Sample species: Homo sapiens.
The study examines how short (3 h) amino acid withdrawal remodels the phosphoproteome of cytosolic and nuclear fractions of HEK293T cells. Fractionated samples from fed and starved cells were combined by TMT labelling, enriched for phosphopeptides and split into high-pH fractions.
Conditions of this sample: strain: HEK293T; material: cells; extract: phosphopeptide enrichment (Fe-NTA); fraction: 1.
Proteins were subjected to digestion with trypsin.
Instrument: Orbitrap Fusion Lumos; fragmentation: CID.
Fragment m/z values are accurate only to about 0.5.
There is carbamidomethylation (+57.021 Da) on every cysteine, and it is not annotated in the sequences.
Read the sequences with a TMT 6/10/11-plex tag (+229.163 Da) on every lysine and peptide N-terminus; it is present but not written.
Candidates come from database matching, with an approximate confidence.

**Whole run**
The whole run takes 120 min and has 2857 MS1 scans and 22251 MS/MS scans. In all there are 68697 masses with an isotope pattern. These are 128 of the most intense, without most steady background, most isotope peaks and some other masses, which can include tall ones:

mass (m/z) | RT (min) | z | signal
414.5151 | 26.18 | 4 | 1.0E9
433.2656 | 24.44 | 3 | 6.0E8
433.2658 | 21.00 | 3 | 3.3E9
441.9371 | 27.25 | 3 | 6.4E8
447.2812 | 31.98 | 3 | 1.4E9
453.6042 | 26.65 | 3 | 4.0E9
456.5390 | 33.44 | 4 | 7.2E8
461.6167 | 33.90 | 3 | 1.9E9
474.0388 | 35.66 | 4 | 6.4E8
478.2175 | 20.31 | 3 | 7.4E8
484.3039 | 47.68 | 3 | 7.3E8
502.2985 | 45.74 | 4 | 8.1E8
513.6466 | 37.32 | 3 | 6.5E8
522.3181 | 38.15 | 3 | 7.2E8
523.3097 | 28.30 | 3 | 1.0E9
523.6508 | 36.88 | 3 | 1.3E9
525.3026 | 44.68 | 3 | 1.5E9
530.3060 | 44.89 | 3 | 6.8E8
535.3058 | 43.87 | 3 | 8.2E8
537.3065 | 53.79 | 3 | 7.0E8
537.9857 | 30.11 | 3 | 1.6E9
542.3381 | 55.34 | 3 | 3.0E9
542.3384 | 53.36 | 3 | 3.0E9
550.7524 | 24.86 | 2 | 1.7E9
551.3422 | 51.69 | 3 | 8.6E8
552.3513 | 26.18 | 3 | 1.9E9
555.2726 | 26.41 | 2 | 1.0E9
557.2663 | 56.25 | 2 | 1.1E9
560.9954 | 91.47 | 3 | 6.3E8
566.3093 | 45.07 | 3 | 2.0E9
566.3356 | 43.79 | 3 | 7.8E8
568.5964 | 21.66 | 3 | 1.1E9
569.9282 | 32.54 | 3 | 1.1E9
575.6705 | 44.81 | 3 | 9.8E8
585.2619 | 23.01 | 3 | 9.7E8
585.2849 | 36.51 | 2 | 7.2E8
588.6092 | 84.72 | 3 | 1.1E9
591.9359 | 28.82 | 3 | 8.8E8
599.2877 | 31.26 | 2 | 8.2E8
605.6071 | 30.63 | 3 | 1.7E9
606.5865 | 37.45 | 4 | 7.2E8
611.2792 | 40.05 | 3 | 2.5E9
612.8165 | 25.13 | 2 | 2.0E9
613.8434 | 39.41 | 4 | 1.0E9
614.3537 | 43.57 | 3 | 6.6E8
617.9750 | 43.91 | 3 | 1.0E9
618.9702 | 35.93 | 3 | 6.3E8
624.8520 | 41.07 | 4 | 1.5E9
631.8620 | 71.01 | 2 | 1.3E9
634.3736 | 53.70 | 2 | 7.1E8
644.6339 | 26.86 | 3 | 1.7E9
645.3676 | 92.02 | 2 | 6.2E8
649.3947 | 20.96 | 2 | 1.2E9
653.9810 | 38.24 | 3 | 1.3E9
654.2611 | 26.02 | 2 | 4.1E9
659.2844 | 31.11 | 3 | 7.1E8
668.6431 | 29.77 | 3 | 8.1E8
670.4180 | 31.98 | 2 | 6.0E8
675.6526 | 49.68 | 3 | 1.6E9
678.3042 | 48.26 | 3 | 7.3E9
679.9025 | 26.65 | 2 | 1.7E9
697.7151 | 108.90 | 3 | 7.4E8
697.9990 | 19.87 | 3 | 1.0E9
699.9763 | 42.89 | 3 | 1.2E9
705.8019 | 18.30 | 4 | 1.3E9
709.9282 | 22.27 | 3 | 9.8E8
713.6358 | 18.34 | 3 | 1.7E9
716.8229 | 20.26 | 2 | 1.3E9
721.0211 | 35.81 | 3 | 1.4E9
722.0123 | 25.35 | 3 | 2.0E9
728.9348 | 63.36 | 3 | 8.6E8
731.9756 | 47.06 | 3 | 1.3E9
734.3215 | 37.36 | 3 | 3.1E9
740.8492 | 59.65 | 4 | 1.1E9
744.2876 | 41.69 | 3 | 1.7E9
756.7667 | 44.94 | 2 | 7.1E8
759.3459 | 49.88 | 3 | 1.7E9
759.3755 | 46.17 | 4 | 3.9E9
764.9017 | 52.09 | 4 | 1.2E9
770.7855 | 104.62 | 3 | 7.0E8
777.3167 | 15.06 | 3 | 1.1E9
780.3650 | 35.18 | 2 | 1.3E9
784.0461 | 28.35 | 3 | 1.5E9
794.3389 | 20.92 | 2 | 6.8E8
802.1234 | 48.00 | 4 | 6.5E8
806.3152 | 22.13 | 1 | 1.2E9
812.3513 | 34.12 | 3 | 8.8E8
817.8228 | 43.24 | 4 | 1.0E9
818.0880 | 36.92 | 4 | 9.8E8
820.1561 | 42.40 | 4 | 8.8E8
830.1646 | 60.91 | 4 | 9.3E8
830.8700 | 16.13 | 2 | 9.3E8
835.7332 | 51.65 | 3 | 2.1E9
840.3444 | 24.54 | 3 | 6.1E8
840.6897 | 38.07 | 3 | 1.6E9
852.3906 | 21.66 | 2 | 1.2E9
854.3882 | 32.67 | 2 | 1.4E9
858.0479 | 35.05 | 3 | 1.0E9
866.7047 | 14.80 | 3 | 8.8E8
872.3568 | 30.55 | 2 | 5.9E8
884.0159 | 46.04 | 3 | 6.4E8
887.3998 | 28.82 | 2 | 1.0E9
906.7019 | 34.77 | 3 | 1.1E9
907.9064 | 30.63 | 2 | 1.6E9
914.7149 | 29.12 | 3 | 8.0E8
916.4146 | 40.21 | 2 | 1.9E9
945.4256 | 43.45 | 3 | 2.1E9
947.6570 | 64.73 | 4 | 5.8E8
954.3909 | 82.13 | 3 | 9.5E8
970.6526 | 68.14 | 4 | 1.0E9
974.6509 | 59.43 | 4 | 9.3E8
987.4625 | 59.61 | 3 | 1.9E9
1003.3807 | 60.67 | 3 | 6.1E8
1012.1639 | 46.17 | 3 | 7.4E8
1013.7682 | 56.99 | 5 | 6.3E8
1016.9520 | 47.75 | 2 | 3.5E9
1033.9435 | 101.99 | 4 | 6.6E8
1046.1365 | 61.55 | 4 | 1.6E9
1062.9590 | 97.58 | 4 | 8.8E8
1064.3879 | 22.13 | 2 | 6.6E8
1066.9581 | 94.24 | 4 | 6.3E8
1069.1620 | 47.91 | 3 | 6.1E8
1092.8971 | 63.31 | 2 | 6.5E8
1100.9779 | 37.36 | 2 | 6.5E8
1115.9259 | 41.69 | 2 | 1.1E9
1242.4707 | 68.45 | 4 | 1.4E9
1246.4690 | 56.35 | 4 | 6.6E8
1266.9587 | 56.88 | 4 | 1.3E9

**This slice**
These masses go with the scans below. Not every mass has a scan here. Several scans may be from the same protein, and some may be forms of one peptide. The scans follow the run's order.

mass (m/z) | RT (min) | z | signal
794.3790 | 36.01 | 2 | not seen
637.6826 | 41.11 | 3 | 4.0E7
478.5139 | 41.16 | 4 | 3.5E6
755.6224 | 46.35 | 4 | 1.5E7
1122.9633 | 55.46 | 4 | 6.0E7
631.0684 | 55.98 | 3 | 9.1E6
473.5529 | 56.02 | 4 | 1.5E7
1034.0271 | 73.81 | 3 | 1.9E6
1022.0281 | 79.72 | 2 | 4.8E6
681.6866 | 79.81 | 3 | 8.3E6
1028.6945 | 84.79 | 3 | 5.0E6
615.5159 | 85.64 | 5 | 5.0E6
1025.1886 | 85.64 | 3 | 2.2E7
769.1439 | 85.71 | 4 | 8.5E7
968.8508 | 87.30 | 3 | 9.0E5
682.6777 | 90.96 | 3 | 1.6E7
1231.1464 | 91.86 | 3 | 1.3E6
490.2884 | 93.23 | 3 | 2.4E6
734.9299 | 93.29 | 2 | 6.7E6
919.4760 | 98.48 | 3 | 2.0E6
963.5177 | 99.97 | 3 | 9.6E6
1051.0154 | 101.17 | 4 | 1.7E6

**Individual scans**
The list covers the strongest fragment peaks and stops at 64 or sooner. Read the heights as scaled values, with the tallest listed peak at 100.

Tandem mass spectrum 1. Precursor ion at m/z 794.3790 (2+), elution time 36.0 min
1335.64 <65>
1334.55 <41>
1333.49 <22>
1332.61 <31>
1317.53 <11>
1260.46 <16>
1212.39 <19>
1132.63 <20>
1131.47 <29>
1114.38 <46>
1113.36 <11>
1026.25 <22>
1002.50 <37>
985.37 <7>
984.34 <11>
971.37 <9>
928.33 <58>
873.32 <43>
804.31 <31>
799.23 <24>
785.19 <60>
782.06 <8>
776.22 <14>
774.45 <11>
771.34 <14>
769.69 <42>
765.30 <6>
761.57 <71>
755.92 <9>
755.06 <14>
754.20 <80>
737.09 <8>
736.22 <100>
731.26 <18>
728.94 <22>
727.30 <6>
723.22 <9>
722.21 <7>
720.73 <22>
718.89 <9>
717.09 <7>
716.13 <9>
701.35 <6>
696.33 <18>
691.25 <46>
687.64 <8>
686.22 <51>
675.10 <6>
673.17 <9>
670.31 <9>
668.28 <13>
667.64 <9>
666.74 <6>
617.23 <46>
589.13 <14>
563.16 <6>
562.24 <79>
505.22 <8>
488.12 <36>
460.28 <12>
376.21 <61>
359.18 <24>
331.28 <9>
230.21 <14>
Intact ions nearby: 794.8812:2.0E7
Assigned peaks: 359.18 b1 or y1-NH3 | 376.21 y1 | 460.28 a2 | 488.12 b2 | 505.22 y2 | 562.24 y3 | 563.16 y3 iso1 | 589.13 a3 | 617.23 b3 | 673.17 y4-H2O | 686.22 b4-H3PO4 | 691.25 y4 | 785.19 parent-H2O^2+ | 799.23 b5-H3PO4 | 804.31 y5 | 873.32 y6-H3PO4 | 928.33 b6-H3PO4 | 971.37 y6 | 985.37 b7-H3PO4 | 1002.50 y7-H3PO4 | 1026.25 b6 | 1114.38 b8-H3PO4 | 1131.47 y8-H3PO4 | 1132.63 y8-H3PO4 iso1 | 1212.39 b8
Candidates, best first:
1) EEES[Phospho]IEGEK, probability 0.99
From: Chromodomain-helicase-DNA-binding protein 4 (CHD4, Q14839)

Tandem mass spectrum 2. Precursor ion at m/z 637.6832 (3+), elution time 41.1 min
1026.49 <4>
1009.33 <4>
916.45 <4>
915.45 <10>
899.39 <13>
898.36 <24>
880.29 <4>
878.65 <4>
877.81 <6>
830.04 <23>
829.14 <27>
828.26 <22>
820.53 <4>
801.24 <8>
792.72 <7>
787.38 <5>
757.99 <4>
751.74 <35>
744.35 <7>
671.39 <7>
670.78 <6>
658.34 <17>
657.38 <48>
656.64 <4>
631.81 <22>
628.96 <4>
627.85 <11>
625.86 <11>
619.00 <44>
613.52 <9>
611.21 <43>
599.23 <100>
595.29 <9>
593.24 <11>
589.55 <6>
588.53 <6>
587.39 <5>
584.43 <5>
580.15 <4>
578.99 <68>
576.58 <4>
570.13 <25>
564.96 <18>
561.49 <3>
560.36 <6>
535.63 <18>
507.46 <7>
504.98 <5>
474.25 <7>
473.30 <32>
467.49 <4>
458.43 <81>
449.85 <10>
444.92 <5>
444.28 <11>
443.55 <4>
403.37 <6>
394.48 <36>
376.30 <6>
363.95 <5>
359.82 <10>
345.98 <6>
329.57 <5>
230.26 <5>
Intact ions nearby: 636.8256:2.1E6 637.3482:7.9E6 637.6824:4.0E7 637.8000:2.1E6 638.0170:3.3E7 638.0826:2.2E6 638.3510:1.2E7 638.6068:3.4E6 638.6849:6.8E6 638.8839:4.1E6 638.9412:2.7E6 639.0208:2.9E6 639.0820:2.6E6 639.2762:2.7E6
Assigned peaks: 359.82 b2^2+ | 376.30 y1 | 394.48 b3-H3PO4^2+ | 449.85 y7^2+ | 458.43 b4-H3PO4^2+ | 473.30 y2 | 474.25 y2 iso1 | 535.63 b6-H3PO4^2+ | 560.36 y3 | 578.99 b7-H3PO4^2+ | 584.43 b6^2+ | 587.39 b1 | 619.00 b7-H2O^2+ | 627.85 b7^2+ or b8-H3PO4^2+ | 631.81 parent-H2O^3+ | 657.38 y4 | 658.34 y4 iso1 | 670.78 b9-H3PO4^2+ | 744.35 y5 | 787.38 b3-H3PO4 | 801.24 y6 | 898.36 y7 | 899.39 y7 iso1 | 915.45 b4-H3PO4 | 916.45 b4-H3PO4 iso1 | 1026.49 y8
Candidates, best first:
1) KMS[Phospho]QPGSPSPK, probability 0.99
From: Chromodomain-helicase-DNA-binding protein 4 (CHD4, Q14839)

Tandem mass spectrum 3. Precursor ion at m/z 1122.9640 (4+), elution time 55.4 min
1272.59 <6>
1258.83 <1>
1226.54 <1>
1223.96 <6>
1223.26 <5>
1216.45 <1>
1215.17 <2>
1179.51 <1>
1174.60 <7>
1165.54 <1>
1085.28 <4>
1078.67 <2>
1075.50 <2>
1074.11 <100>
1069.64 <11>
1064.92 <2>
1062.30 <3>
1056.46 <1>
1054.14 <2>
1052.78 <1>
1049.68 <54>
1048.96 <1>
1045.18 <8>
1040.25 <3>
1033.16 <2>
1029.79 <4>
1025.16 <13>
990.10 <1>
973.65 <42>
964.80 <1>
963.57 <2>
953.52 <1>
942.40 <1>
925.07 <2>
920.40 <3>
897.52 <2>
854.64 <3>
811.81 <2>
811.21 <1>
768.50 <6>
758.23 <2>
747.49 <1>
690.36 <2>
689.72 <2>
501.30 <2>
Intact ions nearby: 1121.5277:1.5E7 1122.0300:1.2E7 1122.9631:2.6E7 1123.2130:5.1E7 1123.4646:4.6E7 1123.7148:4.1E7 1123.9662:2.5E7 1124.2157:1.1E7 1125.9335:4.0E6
Assigned peaks: 854.64 y15^3+ | 973.65 y12^2+ | 1040.25 b7 | 1223.26 b16-H3PO4^2+
Candidates, best first:
1) GVDEQS[Phospho]DS[Phospho]S[Phospho]EES[Phospho]EEEKPPEEDKEEEEEK, probability 0.80
From: General transcription factor IIF subunit 1 (GTF2F1, P35269), if the peptide is right

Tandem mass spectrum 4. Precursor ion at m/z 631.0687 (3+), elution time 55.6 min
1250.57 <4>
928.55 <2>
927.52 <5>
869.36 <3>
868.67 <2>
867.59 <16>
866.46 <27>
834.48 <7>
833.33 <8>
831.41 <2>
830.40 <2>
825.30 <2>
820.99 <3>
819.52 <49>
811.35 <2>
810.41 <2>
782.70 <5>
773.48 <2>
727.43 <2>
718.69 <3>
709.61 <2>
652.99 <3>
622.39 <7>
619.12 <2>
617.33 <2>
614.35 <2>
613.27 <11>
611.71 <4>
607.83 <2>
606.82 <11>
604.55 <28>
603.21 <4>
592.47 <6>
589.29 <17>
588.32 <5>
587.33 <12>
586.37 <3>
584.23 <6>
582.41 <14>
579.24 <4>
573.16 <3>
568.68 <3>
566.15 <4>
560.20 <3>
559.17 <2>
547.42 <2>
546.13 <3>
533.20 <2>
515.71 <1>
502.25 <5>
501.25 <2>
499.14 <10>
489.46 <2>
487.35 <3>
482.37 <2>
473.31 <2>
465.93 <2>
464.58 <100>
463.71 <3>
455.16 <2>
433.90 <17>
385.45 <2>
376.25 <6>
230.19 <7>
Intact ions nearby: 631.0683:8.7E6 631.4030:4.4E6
Assigned peaks: 376.25 y1 | 433.90 b4-H3PO4^2+ | 464.58 y4^2+ | 482.37 b5-H3PO4^2+ | 499.14 y5-H3PO4^2+ | 587.33 b1 | 588.32 b1 iso1 | 604.55 y6^2+ | 652.99 y7^2+ | 709.61 b7-H3PO4^2+ | 866.46 b4-H3PO4 | 867.59 b4-H3PO4 iso1 | 927.52 y4 | 928.55 y4 iso1
Candidates, best first:
1) KPLS[Phospho]PPKK, probability 0.99
From: PR domain zinc finger protein 2 (PRDM2, Q13029)

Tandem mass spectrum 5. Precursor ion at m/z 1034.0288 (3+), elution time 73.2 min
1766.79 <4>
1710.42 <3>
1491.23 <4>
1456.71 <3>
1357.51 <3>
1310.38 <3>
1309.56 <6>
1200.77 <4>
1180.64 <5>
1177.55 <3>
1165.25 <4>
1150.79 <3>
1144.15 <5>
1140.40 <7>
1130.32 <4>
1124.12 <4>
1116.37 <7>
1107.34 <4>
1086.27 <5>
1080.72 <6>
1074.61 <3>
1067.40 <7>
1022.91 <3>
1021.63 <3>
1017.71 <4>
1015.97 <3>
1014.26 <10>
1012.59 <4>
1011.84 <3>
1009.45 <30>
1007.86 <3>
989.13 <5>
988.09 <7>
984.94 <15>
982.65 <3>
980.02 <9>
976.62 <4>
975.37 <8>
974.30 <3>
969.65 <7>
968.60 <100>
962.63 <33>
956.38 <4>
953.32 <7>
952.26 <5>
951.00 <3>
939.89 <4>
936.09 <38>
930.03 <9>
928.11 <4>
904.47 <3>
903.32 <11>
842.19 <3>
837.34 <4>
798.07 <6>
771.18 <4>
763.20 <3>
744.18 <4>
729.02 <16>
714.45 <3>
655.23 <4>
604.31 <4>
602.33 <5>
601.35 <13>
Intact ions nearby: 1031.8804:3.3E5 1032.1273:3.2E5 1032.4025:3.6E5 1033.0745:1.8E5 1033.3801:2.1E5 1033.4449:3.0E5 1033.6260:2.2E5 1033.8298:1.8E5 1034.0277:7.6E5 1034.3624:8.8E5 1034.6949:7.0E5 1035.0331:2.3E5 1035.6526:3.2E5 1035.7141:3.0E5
Assigned peaks: 604.31 y6 | 729.02 b10^2+ | 744.18 y8-H3PO4 | 763.20 b11-H3PO4^2+ | 771.18 y7 | 837.34 b5 | 842.19 y8 | 939.89 b14-H3PO4^2+ | 953.32 b13^2+ | 968.60 y17-H3PO4^2+ | 980.02 b14-H2O^2+ | 1067.40 b7 | 1074.61 y18^2+ | 1080.72 b16-H3PO4^2+ | 1116.37 b17-H3PO4^2+ | 1124.12 y10 | 1180.64 b8 | 1309.56 b9 | 1357.51 b21-H3PO4^2+ | 1456.71 b10
Candidates, best first:
1) IHDLEDDLEM[Oxidation]S[Phospho]S[Phospho]DAS[Phospho]DAS[Phospho]GEEGGR, probability 0.98
From: General transcription factor IIF subunit 1 (GTF2F1, P35269)

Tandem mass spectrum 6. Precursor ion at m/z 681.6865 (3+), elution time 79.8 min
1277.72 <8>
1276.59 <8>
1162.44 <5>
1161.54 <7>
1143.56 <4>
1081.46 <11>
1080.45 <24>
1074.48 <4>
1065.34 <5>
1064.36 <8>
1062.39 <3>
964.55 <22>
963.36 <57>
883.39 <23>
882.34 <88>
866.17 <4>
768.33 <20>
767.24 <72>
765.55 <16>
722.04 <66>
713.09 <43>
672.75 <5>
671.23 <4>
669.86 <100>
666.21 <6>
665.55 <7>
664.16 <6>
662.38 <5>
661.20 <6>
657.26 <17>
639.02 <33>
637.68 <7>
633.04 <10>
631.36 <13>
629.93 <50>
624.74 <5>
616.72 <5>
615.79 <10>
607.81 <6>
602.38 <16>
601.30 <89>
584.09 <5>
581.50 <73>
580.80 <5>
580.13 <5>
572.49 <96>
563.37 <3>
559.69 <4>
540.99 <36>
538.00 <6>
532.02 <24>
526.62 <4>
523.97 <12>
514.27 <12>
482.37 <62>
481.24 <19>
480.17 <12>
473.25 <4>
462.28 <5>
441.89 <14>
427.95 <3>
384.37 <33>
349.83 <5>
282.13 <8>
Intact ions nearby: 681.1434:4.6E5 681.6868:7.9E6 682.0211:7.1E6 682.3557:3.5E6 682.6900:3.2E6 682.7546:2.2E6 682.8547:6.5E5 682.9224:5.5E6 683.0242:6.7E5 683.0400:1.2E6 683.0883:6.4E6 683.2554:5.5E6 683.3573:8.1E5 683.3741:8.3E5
Assigned peaks: 384.37 y7^2+ | 441.89 b6^2+ | 482.37 y9^2+ | 514.27 y5 | 540.99 b8^2+ | 581.50 y11^2+ | 601.30 b3 | 602.38 b3 iso1 | 615.79 y12-H2O^2+ | 624.74 y12^2+ | 629.93 b10-H2O^2+ | 639.02 b10^2+ | 722.04 y14^2+ | 765.55 b12^2+ | 767.24 y7 | 768.33 y7 iso1 | 882.34 b6 | 883.39 b6 iso1 | 963.36 y9 | 964.55 y9 iso1 | 1062.39 b8-H2O | 1064.36 y10 | 1065.34 y10 iso1 | 1080.45 b8 | 1081.46 b8 iso1 | 1143.56 y11-H2O | 1161.54 y11 | 1162.44 y11 iso1 | 1276.59 b10 | 1277.72 b10 iso1
Candidates, best first:
1) WGQPPSPTPVPRPPDAD, probability 0.99
From: Chromodomain-helicase-DNA-binding protein 4 (CHD4, Q14839)

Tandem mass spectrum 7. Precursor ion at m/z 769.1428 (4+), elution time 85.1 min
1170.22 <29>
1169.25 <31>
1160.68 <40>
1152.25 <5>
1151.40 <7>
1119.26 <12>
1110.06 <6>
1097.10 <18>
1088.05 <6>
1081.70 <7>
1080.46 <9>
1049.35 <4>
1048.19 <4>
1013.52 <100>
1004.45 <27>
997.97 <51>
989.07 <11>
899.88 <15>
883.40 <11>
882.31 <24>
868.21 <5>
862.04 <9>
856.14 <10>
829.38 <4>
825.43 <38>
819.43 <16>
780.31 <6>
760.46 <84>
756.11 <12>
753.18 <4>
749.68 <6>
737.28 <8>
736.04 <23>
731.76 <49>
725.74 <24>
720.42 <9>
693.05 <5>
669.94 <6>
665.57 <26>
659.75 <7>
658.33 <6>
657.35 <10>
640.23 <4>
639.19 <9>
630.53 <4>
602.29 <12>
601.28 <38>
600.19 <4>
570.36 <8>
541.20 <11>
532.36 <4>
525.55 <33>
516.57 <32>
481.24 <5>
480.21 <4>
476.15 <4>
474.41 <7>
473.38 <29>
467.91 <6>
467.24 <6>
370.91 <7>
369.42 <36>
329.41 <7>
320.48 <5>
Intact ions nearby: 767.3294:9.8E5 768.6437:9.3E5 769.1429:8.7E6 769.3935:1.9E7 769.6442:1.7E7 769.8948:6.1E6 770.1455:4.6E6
Relative to scan 6, the neutral mass is about 1030.50 Da heavier. The peaks in common include that scan's b3, b6 and b8. Moved by the same mass, divided by the ion's charge: scan 6's y9^2+ to 997.97 (y16^2+ here).
Assigned peaks: 369.42 y4^2+ | 370.91 y5-H3PO4^2+ | 473.38 y2 or b2 | 525.55 y7^2+ | 601.28 b3 | 602.29 b3 iso1 | 665.57 y16^3+ | 720.42 y4-NH3 | 731.76 y18^3+ | 760.46 y19^3+ or y20-H3PO4^3+ | 825.43 y21^3+ | 882.31 b6 | 883.40 b6 iso1 | 899.88 y14^2+ or y15-H3PO4^2+ | 997.97 y16^2+ | 1013.52 b17^2+ | 1080.46 b8 | 1169.25 b20^2+
Candidates, best first:
1) WGQPPSPTPVPRPPDADPNTPS[Phospho]PK, probability 0.95
From: Chromodomain-helicase-DNA-binding protein 4 (CHD4, Q14839)

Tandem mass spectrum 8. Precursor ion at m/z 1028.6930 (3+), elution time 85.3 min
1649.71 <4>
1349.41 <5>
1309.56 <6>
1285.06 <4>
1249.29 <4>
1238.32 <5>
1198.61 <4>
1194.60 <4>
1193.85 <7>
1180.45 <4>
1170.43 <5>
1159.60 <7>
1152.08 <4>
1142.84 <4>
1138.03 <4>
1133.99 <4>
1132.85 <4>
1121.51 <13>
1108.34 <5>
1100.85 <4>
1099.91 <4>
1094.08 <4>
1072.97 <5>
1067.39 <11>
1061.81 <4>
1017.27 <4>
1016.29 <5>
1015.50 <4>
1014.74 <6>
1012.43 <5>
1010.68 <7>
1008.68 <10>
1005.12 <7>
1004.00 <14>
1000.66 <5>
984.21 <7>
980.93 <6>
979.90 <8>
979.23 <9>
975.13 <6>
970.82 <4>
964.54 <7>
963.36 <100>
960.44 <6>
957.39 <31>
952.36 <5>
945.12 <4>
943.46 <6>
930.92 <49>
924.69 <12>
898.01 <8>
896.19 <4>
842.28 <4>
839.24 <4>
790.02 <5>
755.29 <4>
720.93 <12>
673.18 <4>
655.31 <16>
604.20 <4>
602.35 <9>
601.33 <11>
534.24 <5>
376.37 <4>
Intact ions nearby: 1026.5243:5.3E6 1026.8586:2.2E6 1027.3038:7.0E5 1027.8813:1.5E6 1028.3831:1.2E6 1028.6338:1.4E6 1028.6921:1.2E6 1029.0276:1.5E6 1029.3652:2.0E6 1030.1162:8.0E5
Relative to scan 5, the neutral mass is about 16.01 Da lighter. Shared peaks include scan 5's b7, b8, b9, y6 and y8. Shifted by that mass, divided by the ion's charge: that scan's b10^2+ to 720.93.
Assigned peaks: 534.24 b7^2+ | 604.20 y6 | 655.31 b9^2+ | 673.18 y7-H3PO4 | 720.93 b10^2+ | 755.29 b11-H3PO4^2+ | 842.28 y8 | 896.19 b13-H3PO4^2+ | 952.36 b6 | 957.39 y9 | 960.44 y17-H3PO4^2+ | 1067.39 b7 | 1072.97 b16-H3PO4^2+ | 1108.34 b17-H3PO4^2+ | 1121.51 b16^2+ | 1180.45 b8 | 1285.06 b20-H3PO4^2+ | 1309.56 b9 | 1349.41 b21-H3PO4^2+
Candidates, best first:
1) IHDLEDDLEMS[Phospho]S[Phospho]DAS[Phospho]DAS[Phospho]GEEGGR, probability 0.90
From: General transcription factor IIF subunit 1 (GTF2F1, P35269)

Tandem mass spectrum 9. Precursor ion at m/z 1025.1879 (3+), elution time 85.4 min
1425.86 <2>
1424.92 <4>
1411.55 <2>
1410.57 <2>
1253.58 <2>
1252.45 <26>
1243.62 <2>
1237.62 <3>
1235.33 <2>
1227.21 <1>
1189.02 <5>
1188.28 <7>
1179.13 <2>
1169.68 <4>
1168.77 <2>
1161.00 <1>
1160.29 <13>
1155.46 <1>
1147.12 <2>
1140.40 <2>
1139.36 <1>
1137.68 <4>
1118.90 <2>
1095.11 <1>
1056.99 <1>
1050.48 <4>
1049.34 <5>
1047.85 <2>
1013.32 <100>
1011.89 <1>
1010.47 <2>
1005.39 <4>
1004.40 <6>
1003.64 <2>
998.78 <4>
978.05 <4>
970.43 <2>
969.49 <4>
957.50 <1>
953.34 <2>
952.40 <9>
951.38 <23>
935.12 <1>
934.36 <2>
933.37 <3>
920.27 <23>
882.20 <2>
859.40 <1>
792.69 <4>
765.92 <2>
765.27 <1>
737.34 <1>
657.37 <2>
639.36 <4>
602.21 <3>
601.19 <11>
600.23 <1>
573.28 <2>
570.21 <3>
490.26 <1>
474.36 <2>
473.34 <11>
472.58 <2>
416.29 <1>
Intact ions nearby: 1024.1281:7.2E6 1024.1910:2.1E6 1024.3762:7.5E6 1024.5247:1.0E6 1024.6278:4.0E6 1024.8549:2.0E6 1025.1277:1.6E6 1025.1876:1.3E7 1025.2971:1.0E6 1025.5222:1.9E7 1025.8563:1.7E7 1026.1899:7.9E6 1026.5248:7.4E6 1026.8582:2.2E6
Assigned peaks: 473.34 y2 or b2 | 573.28 a3 | 601.19 b3 | 602.21 b3 iso1 | 639.36 y4-H3PO4 | 920.27 b15^2+ | 951.38 y7-H3PO4 or a7 | 1013.32 b17^2+ | 1049.34 y7 | 1050.48 y7 iso1 | 1137.68 y9-H3PO4 | 1160.29 b20-H2O^2+ | 1188.28 y21-H3PO4^2+
Candidates, best first:
1) WGQPPSPTPVPRPPDADPNTPS[Phospho]PK, probability 0.60
2) WGQPPSPTPVPRPPDADPNT[Phospho]PSPK, probability 0.35
From: Chromodomain-helicase-DNA-binding protein 4 (CHD4, Q14839)

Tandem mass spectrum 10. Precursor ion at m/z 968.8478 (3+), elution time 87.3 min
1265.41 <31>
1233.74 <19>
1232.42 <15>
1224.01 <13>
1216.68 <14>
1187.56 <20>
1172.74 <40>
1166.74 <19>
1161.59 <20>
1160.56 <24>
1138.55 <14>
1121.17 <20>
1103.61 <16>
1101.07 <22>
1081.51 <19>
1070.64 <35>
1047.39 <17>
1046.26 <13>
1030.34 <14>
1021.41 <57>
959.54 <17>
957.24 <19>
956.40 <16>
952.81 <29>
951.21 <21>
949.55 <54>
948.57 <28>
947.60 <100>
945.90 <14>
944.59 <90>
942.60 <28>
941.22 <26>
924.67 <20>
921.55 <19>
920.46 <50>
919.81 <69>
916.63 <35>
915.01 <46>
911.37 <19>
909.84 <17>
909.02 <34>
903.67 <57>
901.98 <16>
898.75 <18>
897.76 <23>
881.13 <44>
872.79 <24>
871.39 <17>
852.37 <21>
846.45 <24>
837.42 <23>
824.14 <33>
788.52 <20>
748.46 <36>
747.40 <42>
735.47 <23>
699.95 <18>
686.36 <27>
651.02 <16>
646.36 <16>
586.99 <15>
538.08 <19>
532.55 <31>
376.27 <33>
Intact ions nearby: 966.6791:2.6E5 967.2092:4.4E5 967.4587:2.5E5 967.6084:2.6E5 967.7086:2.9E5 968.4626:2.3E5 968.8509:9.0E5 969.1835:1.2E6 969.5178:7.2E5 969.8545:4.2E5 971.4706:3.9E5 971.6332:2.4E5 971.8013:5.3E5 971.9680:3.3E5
Assigned peaks: 376.27 y1 | 532.55 y3 | 538.08 b6-H3PO4^2+ | 586.99 b6^2+ | 646.36 y4 | 651.02 b8-H3PO4^2+ | 686.36 b9-H3PO4^2+ | 699.95 b8^2+ | 735.47 b9^2+ | 747.40 y5 | 788.52 b11-H3PO4^2+ | 824.14 b12-H3PO4^2+ | 837.42 b11^2+ or b3-H2O | 846.45 y6 | 881.13 b14-H3PO4^2+ | 924.67 y17^2+ or b4-H2O | 942.60 b4 | 947.60 y7 | 948.57 y7 iso1 | 959.54 b5-H3PO4 | 1030.34 b16^2+ | 1070.64 b17-H2O^2+ | 1103.61 y9 | 1121.17 b18-H2O^2+ | 1160.56 y10 | 1161.59 y10 iso1 | 1166.74 b20-H3PO4^2+ | 1172.74 b6 | 1187.56 b19^2+ or b7-H3PO4 | 1265.41 b21^2+
Candidates, best first:
1) TKS[Phospho]SDDLLAGM[Oxidation]AGGVTVTNGVK, probability 0.45
2) TKSS[Phospho]DDLLAGM[Oxidation]AGGVTVTNGVK, probability 0.40
3) T[Phospho]KSSDDLLAGM[Oxidation]AGGVTVTNGVK, probability 0.15
From: Cytospin-A (SPECC1L, Q69YQ0)

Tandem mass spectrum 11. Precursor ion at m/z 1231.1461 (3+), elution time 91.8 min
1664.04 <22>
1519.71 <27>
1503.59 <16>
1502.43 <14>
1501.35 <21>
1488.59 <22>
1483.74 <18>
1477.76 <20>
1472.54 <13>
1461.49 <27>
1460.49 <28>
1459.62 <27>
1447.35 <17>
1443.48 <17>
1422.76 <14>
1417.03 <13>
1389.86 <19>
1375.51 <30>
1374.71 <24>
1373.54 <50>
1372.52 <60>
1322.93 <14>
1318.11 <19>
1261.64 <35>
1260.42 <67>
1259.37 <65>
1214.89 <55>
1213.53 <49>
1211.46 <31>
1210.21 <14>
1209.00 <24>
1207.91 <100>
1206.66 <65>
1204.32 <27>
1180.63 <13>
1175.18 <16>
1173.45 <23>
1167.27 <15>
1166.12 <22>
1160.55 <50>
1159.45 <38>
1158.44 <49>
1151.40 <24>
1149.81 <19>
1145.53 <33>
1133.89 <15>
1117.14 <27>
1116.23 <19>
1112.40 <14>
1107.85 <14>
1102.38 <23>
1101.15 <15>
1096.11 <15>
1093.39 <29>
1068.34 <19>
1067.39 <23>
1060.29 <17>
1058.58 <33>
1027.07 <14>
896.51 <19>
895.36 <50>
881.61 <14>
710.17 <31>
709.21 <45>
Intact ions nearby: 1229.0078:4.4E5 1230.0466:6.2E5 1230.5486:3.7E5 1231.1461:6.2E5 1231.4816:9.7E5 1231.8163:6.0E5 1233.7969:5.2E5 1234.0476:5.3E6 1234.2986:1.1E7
Assigned peaks: 709.21 y7 | 895.36 y9 | 896.51 y9 iso1 | 1058.58 y10 | 1060.29 b8-H3PO4 | 1067.39 b17-H3PO4^2+ | 1116.23 b17^2+ | 1145.53 y11 | 1158.44 b8 | 1159.45 b8 iso1 | 1259.37 y12 | 1372.52 y13 or b10 | 1459.62 y14 | 1460.49 y14 iso1 | 1501.35 b11 | 1502.43 b11 iso1
Candidates, best first:
1) S[Phospho]SSEDDDLDVES[Phospho]DFDDASINSYSVSDGSTSR as its M+1 isotope, probability 0.25
2) SSS[Phospho]EDDDLDVES[Phospho]DFDDASINSYSVSDGSTSR as its M+1 isotope, probability 0.15
3) SS[Phospho]SEDDDLDVES[Phospho]DFDDASINSYSVSDGSTSR as its M+1 isotope, probability 0.15
4) SS[Phospho]S[Phospho]EDDDLDVESDFDDASINSYSVSDGSTSR as its M+1 isotope, probability 0.10
From: Chromodomain-helicase-DNA-binding protein 4 (CHD4, Q14839), if the peptide is right

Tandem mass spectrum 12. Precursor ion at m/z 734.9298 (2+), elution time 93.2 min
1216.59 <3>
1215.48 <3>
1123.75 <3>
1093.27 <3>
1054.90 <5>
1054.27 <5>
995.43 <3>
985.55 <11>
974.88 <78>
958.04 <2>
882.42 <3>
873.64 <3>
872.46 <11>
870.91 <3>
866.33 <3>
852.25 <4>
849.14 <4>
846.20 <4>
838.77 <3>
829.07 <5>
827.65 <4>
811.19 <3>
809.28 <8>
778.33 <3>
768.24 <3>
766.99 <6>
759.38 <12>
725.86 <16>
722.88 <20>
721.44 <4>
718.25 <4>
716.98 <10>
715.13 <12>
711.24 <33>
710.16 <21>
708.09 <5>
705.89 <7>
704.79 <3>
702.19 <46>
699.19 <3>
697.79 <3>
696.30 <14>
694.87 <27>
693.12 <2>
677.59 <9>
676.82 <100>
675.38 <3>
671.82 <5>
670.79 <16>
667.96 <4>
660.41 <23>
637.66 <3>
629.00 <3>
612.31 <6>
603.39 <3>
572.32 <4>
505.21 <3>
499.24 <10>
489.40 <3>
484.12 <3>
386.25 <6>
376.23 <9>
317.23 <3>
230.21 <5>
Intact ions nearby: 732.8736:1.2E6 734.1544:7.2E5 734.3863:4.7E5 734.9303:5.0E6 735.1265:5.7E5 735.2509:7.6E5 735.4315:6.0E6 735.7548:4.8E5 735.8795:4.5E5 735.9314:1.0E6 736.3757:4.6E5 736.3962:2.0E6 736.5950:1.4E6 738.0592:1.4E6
Assigned peaks: 317.23 b1 | 376.23 y1 | 386.25 b2-H3PO4 | 484.12 b2 | 489.40 y2 | 499.24 b3-H3PO4 | 603.39 y3 | 612.31 b4-H3PO4 | 660.41 y4 | 710.16 b4 | 711.24 b5-H3PO4 | 725.86 parent-H2O^2+ | 759.38 y5 | 768.24 b6-H3PO4 | 809.28 b5 | 866.33 b6 | 872.46 y6 | 873.64 y6 iso1 | 882.42 b7-H3PO4 | 985.55 y7 | 995.43 b8-H3PO4
Candidates, best first:
1) SS[Phospho]LLVGNLK, probability 0.95
2) S[Phospho]SLLVGNLK, probability 0.05
From: Polyhomeotic-like protein 2 (PHC2, Q8IXK0)

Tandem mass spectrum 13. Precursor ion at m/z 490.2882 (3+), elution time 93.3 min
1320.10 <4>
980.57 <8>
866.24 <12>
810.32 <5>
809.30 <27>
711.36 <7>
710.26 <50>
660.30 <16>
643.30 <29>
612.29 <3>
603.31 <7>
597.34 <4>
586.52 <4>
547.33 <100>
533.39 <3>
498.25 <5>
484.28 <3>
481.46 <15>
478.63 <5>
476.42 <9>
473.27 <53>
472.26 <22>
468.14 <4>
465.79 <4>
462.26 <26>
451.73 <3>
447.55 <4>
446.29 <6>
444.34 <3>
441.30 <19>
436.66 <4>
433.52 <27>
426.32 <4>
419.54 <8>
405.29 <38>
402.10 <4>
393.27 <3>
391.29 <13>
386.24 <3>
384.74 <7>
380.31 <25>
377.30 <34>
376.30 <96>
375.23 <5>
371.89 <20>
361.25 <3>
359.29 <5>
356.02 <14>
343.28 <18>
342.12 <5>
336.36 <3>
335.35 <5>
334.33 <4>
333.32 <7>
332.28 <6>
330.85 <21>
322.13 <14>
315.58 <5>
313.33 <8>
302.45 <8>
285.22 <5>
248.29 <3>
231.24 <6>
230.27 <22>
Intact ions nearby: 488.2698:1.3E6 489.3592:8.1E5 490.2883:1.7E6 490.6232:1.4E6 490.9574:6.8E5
Same neutral mass as scan 12, at another charge and at about the same time. Shared peaks include scan 12's b4, b5, b6, y1, y3 and y4.
Assigned peaks: 330.85 y4^2+ | 356.02 b4^2+ or b5-H3PO4^2+ | 376.30 y1 | 377.30 y1 iso1 | 380.31 y5^2+ | 384.74 b6-H3PO4^2+ | 386.24 b2-H3PO4 | 405.29 b5^2+ | 433.52 b6^2+ | 436.66 y6^2+ | 472.26 y2-NH3 | 498.25 b8-H3PO4^2+ | 547.33 b8^2+ | 597.34 b3 | 603.31 y3 | 612.29 b4-H3PO4 | 643.30 y4-NH3 | 660.30 y4 | 710.26 b4 | 809.30 b5 | 810.32 b5 iso1 | 866.24 b6 | 980.57 b7
Candidates, best first:
1) SS[Phospho]LLVGNLK, probability 0.55
2) S[Phospho]SLLVGNLK, probability 0.45
From: Polyhomeotic-like protein 2 (PHC2, Q8IXK0)

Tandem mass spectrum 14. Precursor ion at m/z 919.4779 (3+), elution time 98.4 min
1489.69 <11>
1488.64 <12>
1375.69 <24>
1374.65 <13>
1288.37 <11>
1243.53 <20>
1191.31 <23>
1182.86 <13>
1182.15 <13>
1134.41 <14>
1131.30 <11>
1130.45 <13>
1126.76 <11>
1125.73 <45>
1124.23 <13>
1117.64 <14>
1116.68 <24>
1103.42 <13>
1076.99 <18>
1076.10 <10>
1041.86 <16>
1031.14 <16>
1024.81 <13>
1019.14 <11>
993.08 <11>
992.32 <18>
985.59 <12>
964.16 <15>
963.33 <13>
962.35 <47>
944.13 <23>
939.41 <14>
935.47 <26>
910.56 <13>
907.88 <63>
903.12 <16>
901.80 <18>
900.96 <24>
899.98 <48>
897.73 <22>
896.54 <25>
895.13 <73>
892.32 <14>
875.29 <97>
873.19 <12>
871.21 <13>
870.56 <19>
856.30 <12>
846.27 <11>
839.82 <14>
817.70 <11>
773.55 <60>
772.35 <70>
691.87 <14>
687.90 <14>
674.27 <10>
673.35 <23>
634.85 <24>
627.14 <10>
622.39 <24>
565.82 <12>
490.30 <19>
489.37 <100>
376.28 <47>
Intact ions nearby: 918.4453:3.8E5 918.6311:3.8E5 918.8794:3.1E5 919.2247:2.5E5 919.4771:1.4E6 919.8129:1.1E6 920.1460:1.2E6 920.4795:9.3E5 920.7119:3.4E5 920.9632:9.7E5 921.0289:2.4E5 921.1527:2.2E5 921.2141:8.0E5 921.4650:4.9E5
Assigned peaks: 376.28 y1 | 489.37 y2 | 490.30 y2 iso1 | 634.85 y10^2+ | 673.35 b4 | 674.27 b4 iso1 | 687.90 b11^2+ | 691.87 y11^2+ | 772.35 y5 | 875.29 b6 | 939.41 y6 | 944.13 b17-H3PO4^2+ | 962.35 b7 | 963.33 b7 iso1 | 992.32 b18-H3PO4^2+ or y17^2+ | 1076.10 b19-H2O^2+ | 1125.73 b20-H2O^2+ or y20-H2O^2+ | 1130.45 b9 | 1131.30 b9 iso1 | 1134.41 b20^2+ or y20^2+ | 1182.15 b21-H2O^2+ | 1191.31 b21^2+ or y21-H2O^2+ | 1243.53 b10 | 1374.65 b11 | 1488.64 b12 | 1489.69 b12 iso1
Candidates, best first:
1) QMLATTSPALMNGSGQS[Phospho]PSVLK, probability 0.95
From: Dedicator of cytokinesis protein 9 (DOCK9, Q9BZ29)

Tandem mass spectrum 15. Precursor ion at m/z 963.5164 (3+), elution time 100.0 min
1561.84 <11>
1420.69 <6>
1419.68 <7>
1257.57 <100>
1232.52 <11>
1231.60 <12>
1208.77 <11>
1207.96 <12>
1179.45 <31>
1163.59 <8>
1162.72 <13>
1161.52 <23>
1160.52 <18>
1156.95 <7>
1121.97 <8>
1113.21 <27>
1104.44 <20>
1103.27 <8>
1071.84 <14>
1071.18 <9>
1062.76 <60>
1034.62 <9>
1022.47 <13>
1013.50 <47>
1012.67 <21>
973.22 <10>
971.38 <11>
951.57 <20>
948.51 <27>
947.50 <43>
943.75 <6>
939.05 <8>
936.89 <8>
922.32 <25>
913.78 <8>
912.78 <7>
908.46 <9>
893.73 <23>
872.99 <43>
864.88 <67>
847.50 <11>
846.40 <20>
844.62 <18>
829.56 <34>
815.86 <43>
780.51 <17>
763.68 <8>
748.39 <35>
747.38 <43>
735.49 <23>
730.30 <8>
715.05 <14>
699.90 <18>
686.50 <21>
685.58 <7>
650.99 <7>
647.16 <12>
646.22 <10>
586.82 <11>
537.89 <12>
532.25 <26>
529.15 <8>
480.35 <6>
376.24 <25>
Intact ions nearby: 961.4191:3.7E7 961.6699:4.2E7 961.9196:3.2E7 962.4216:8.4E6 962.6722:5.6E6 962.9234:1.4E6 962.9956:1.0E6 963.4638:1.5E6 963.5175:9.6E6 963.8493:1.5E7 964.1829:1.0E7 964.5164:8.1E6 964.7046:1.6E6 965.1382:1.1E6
Assigned peaks: 376.24 y1 | 480.35 b5-H3PO4^2+ | 529.15 b5^2+ | 532.25 y3 | 537.89 b6-H3PO4^2+ | 586.82 b6^2+ | 646.22 y4 | 650.99 b8-H3PO4^2+ | 686.50 b9-H3PO4^2+ | 699.90 b8^2+ | 715.05 b10-H3PO4^2+ | 730.30 y5-NH3 | 735.49 b9^2+ | 747.38 y5 | 763.68 b10^2+ | 780.51 b11-H3PO4^2+ | 815.86 b12-H3PO4^2+ | 829.56 b11^2+ | 844.62 b13-H3PO4^2+ | 846.40 y6 | 847.50 y6 iso1 | 864.88 b12^2+ | 872.99 b14-H3PO4^2+ | 893.73 b13^2+ | 912.78 b14-H2O^2+ | 922.32 b15-H3PO4^2+ or b14^2+ | 947.50 y7 | 948.51 y7 iso1 | 971.38 b15^2+ | 973.22 b16-H3PO4^2+ | 1013.50 b16-NH3^2+ or b16-H2O^2+ | 1022.47 b17-H3PO4^2+ or b16^2+ | 1062.76 b17-H2O^2+ | 1071.84 b17^2+ | 1113.21 b18-H2O^2+ | 1121.97 b18^2+ | 1160.52 y10 | 1179.45 b19^2+ | 1207.96 b20^2+ or b21-H3PO4^2+ | 1231.60 y11 | 1232.52 y11 iso1 | 1257.57 b21^2+ or a7 | 1419.68 y13 | 1420.69 y13 iso1
Candidates, best first:
1) T[Phospho]KSSDDLLAGMAGGVTVTNGVK, probability 0.35
2) TKS[Phospho]SDDLLAGMAGGVTVTNGVK, probability 0.35
3) TKSS[Phospho]DDLLAGMAGGVTVTNGVK, probability 0.30
From: Cytospin-A (SPECC1L, Q69YQ0)

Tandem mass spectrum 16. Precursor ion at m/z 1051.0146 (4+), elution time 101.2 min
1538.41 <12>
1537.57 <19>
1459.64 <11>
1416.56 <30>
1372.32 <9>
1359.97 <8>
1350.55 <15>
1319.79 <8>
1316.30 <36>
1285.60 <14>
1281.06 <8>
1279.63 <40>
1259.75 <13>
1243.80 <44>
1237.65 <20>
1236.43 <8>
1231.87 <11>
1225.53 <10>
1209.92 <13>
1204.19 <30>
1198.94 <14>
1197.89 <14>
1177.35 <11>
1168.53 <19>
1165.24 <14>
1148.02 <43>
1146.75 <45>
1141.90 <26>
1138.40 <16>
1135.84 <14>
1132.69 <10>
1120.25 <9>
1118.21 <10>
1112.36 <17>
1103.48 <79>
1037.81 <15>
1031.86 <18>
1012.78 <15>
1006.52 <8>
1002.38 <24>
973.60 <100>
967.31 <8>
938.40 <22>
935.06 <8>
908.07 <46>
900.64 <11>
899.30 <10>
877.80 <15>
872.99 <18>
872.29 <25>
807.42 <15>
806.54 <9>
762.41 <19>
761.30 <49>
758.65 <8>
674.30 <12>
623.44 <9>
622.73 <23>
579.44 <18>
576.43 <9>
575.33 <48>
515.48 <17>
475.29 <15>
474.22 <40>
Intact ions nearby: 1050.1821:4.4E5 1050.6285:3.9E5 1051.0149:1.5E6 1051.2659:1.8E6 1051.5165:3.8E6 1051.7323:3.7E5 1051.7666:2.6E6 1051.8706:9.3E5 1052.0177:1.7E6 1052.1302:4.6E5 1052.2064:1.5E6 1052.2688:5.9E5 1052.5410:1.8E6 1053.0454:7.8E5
Assigned peaks: 474.22 y4 | 475.29 y4 iso1 | 515.48 b7^2+ | 575.33 y5 | 576.43 y5 iso1 | 579.44 b9^2+ | 622.73 b10^2+ | 674.30 y6 | 761.30 y7 | 762.41 y7 iso1 | 900.64 b6 | 908.07 b16^2+ | 973.60 b17^2+ | 1103.48 b20^2+ | 1146.75 b21^2+ | 1459.64 b27^2+ | 1537.57 b29-H3PO4^2+ or y32-H3PO4^2+
Candidates, best first:
1) RDISAQEGASPASLMAMGTTSPQLSLSSS[Phospho]PTASVTPTTR, probability 0.35
2) RDISAQEGASPASLMAMGTTSPQLSLSSSPT[Phospho]ASVTPTTR, probability 0.20
3) RDISAQEGASPASLMAMGTTSPQLSLS[Phospho]SSPTASVTPTTR, probability 0.10
4) RDISAQEGASPASLMAMGTTSPQLS[Phospho]LSSSPTASVTPTTR, probability 0.10
From: Cytospin-A (SPECC1L, Q69YQ0), if the peptide is right

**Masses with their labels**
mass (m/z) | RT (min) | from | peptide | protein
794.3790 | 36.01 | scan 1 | EEES[Phospho]IEGEK | CHD4
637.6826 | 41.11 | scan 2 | KMS[Phospho]QPGSPSPK | CHD4
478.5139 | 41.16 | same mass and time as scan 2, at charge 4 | KMS[Phospho]QPGSPSPK | CHD4
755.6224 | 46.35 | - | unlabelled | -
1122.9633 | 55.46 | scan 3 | GVDEQS[Phospho]DS[Phospho]S[Phospho]EES[Phospho]EEEKPPEEDKEEEEEK (uncertain) | GTF2F1, if the peptide is right
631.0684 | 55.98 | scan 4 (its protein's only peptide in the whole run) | KPLS[Phospho]PPKK | PRDM2 (rests on one peptide)
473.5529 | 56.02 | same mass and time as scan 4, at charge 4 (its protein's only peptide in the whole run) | KPLS[Phospho]PPKK | PRDM2 (rests on one peptide)
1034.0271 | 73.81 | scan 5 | IHDLEDDLEM[Oxidation]S[Phospho]S[Phospho]DAS[Phospho]DAS[Phospho]GEEGGR | GTF2F1
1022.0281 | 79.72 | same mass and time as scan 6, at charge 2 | WGQPPSPTPVPRPPDAD | CHD4
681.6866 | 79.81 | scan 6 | WGQPPSPTPVPRPPDAD | CHD4
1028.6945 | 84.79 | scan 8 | IHDLEDDLEMS[Phospho]S[Phospho]DAS[Phospho]DAS[Phospho]GEEGGR | GTF2F1
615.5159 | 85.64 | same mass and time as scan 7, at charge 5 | WGQPPSPTPVPRPPDADPNTPS[Phospho]PK | CHD4
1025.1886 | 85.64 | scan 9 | WGQPPSPTPVPRPPDADPNTPS[Phospho]PK (site uncertain) | CHD4
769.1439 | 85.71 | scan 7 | WGQPPSPTPVPRPPDADPNTPS[Phospho]PK | CHD4
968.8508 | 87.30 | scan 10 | TKS[Phospho]SDDLLAGM[Oxidation]AGGVTVTNGVK (site uncertain) | SPECC1L
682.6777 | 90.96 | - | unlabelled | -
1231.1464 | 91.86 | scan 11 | S[Phospho]SSEDDDLDVES[Phospho]DFDDASINSYSVSDGSTSR as its M+1 isotope (only a guess) | CHD4, if the peptide is right
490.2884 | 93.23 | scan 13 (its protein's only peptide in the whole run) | SS[Phospho]LLVGNLK (site uncertain) | PHC2 (rests on one peptide)
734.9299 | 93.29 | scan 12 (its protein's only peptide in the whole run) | SS[Phospho]LLVGNLK (site uncertain) | PHC2 (rests on one peptide)
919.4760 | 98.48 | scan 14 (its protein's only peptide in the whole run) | QMLATTSPALMNGSGQS[Phospho]PSVLK | DOCK9 (rests on one peptide)
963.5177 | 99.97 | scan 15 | T[Phospho]KSSDDLLAGMAGGVTVTNGVK (site uncertain) | SPECC1L
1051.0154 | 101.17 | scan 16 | RDISAQEGASPASLMAMGTTSPQLSLSSS[Phospho]PTASVTPTTR (only a guess) | SPECC1L, if the peptide is right

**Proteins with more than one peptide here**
- Scans 1, 2, 6, 7 and 9: 4 peptides of Chromodomain-helicase-DNA-binding protein 4 (CHD4, Q14839). These scans cover residues 510-533, 1529-1539 and 1573-1581 of its 1912 residues. Scan 11 may belong here too.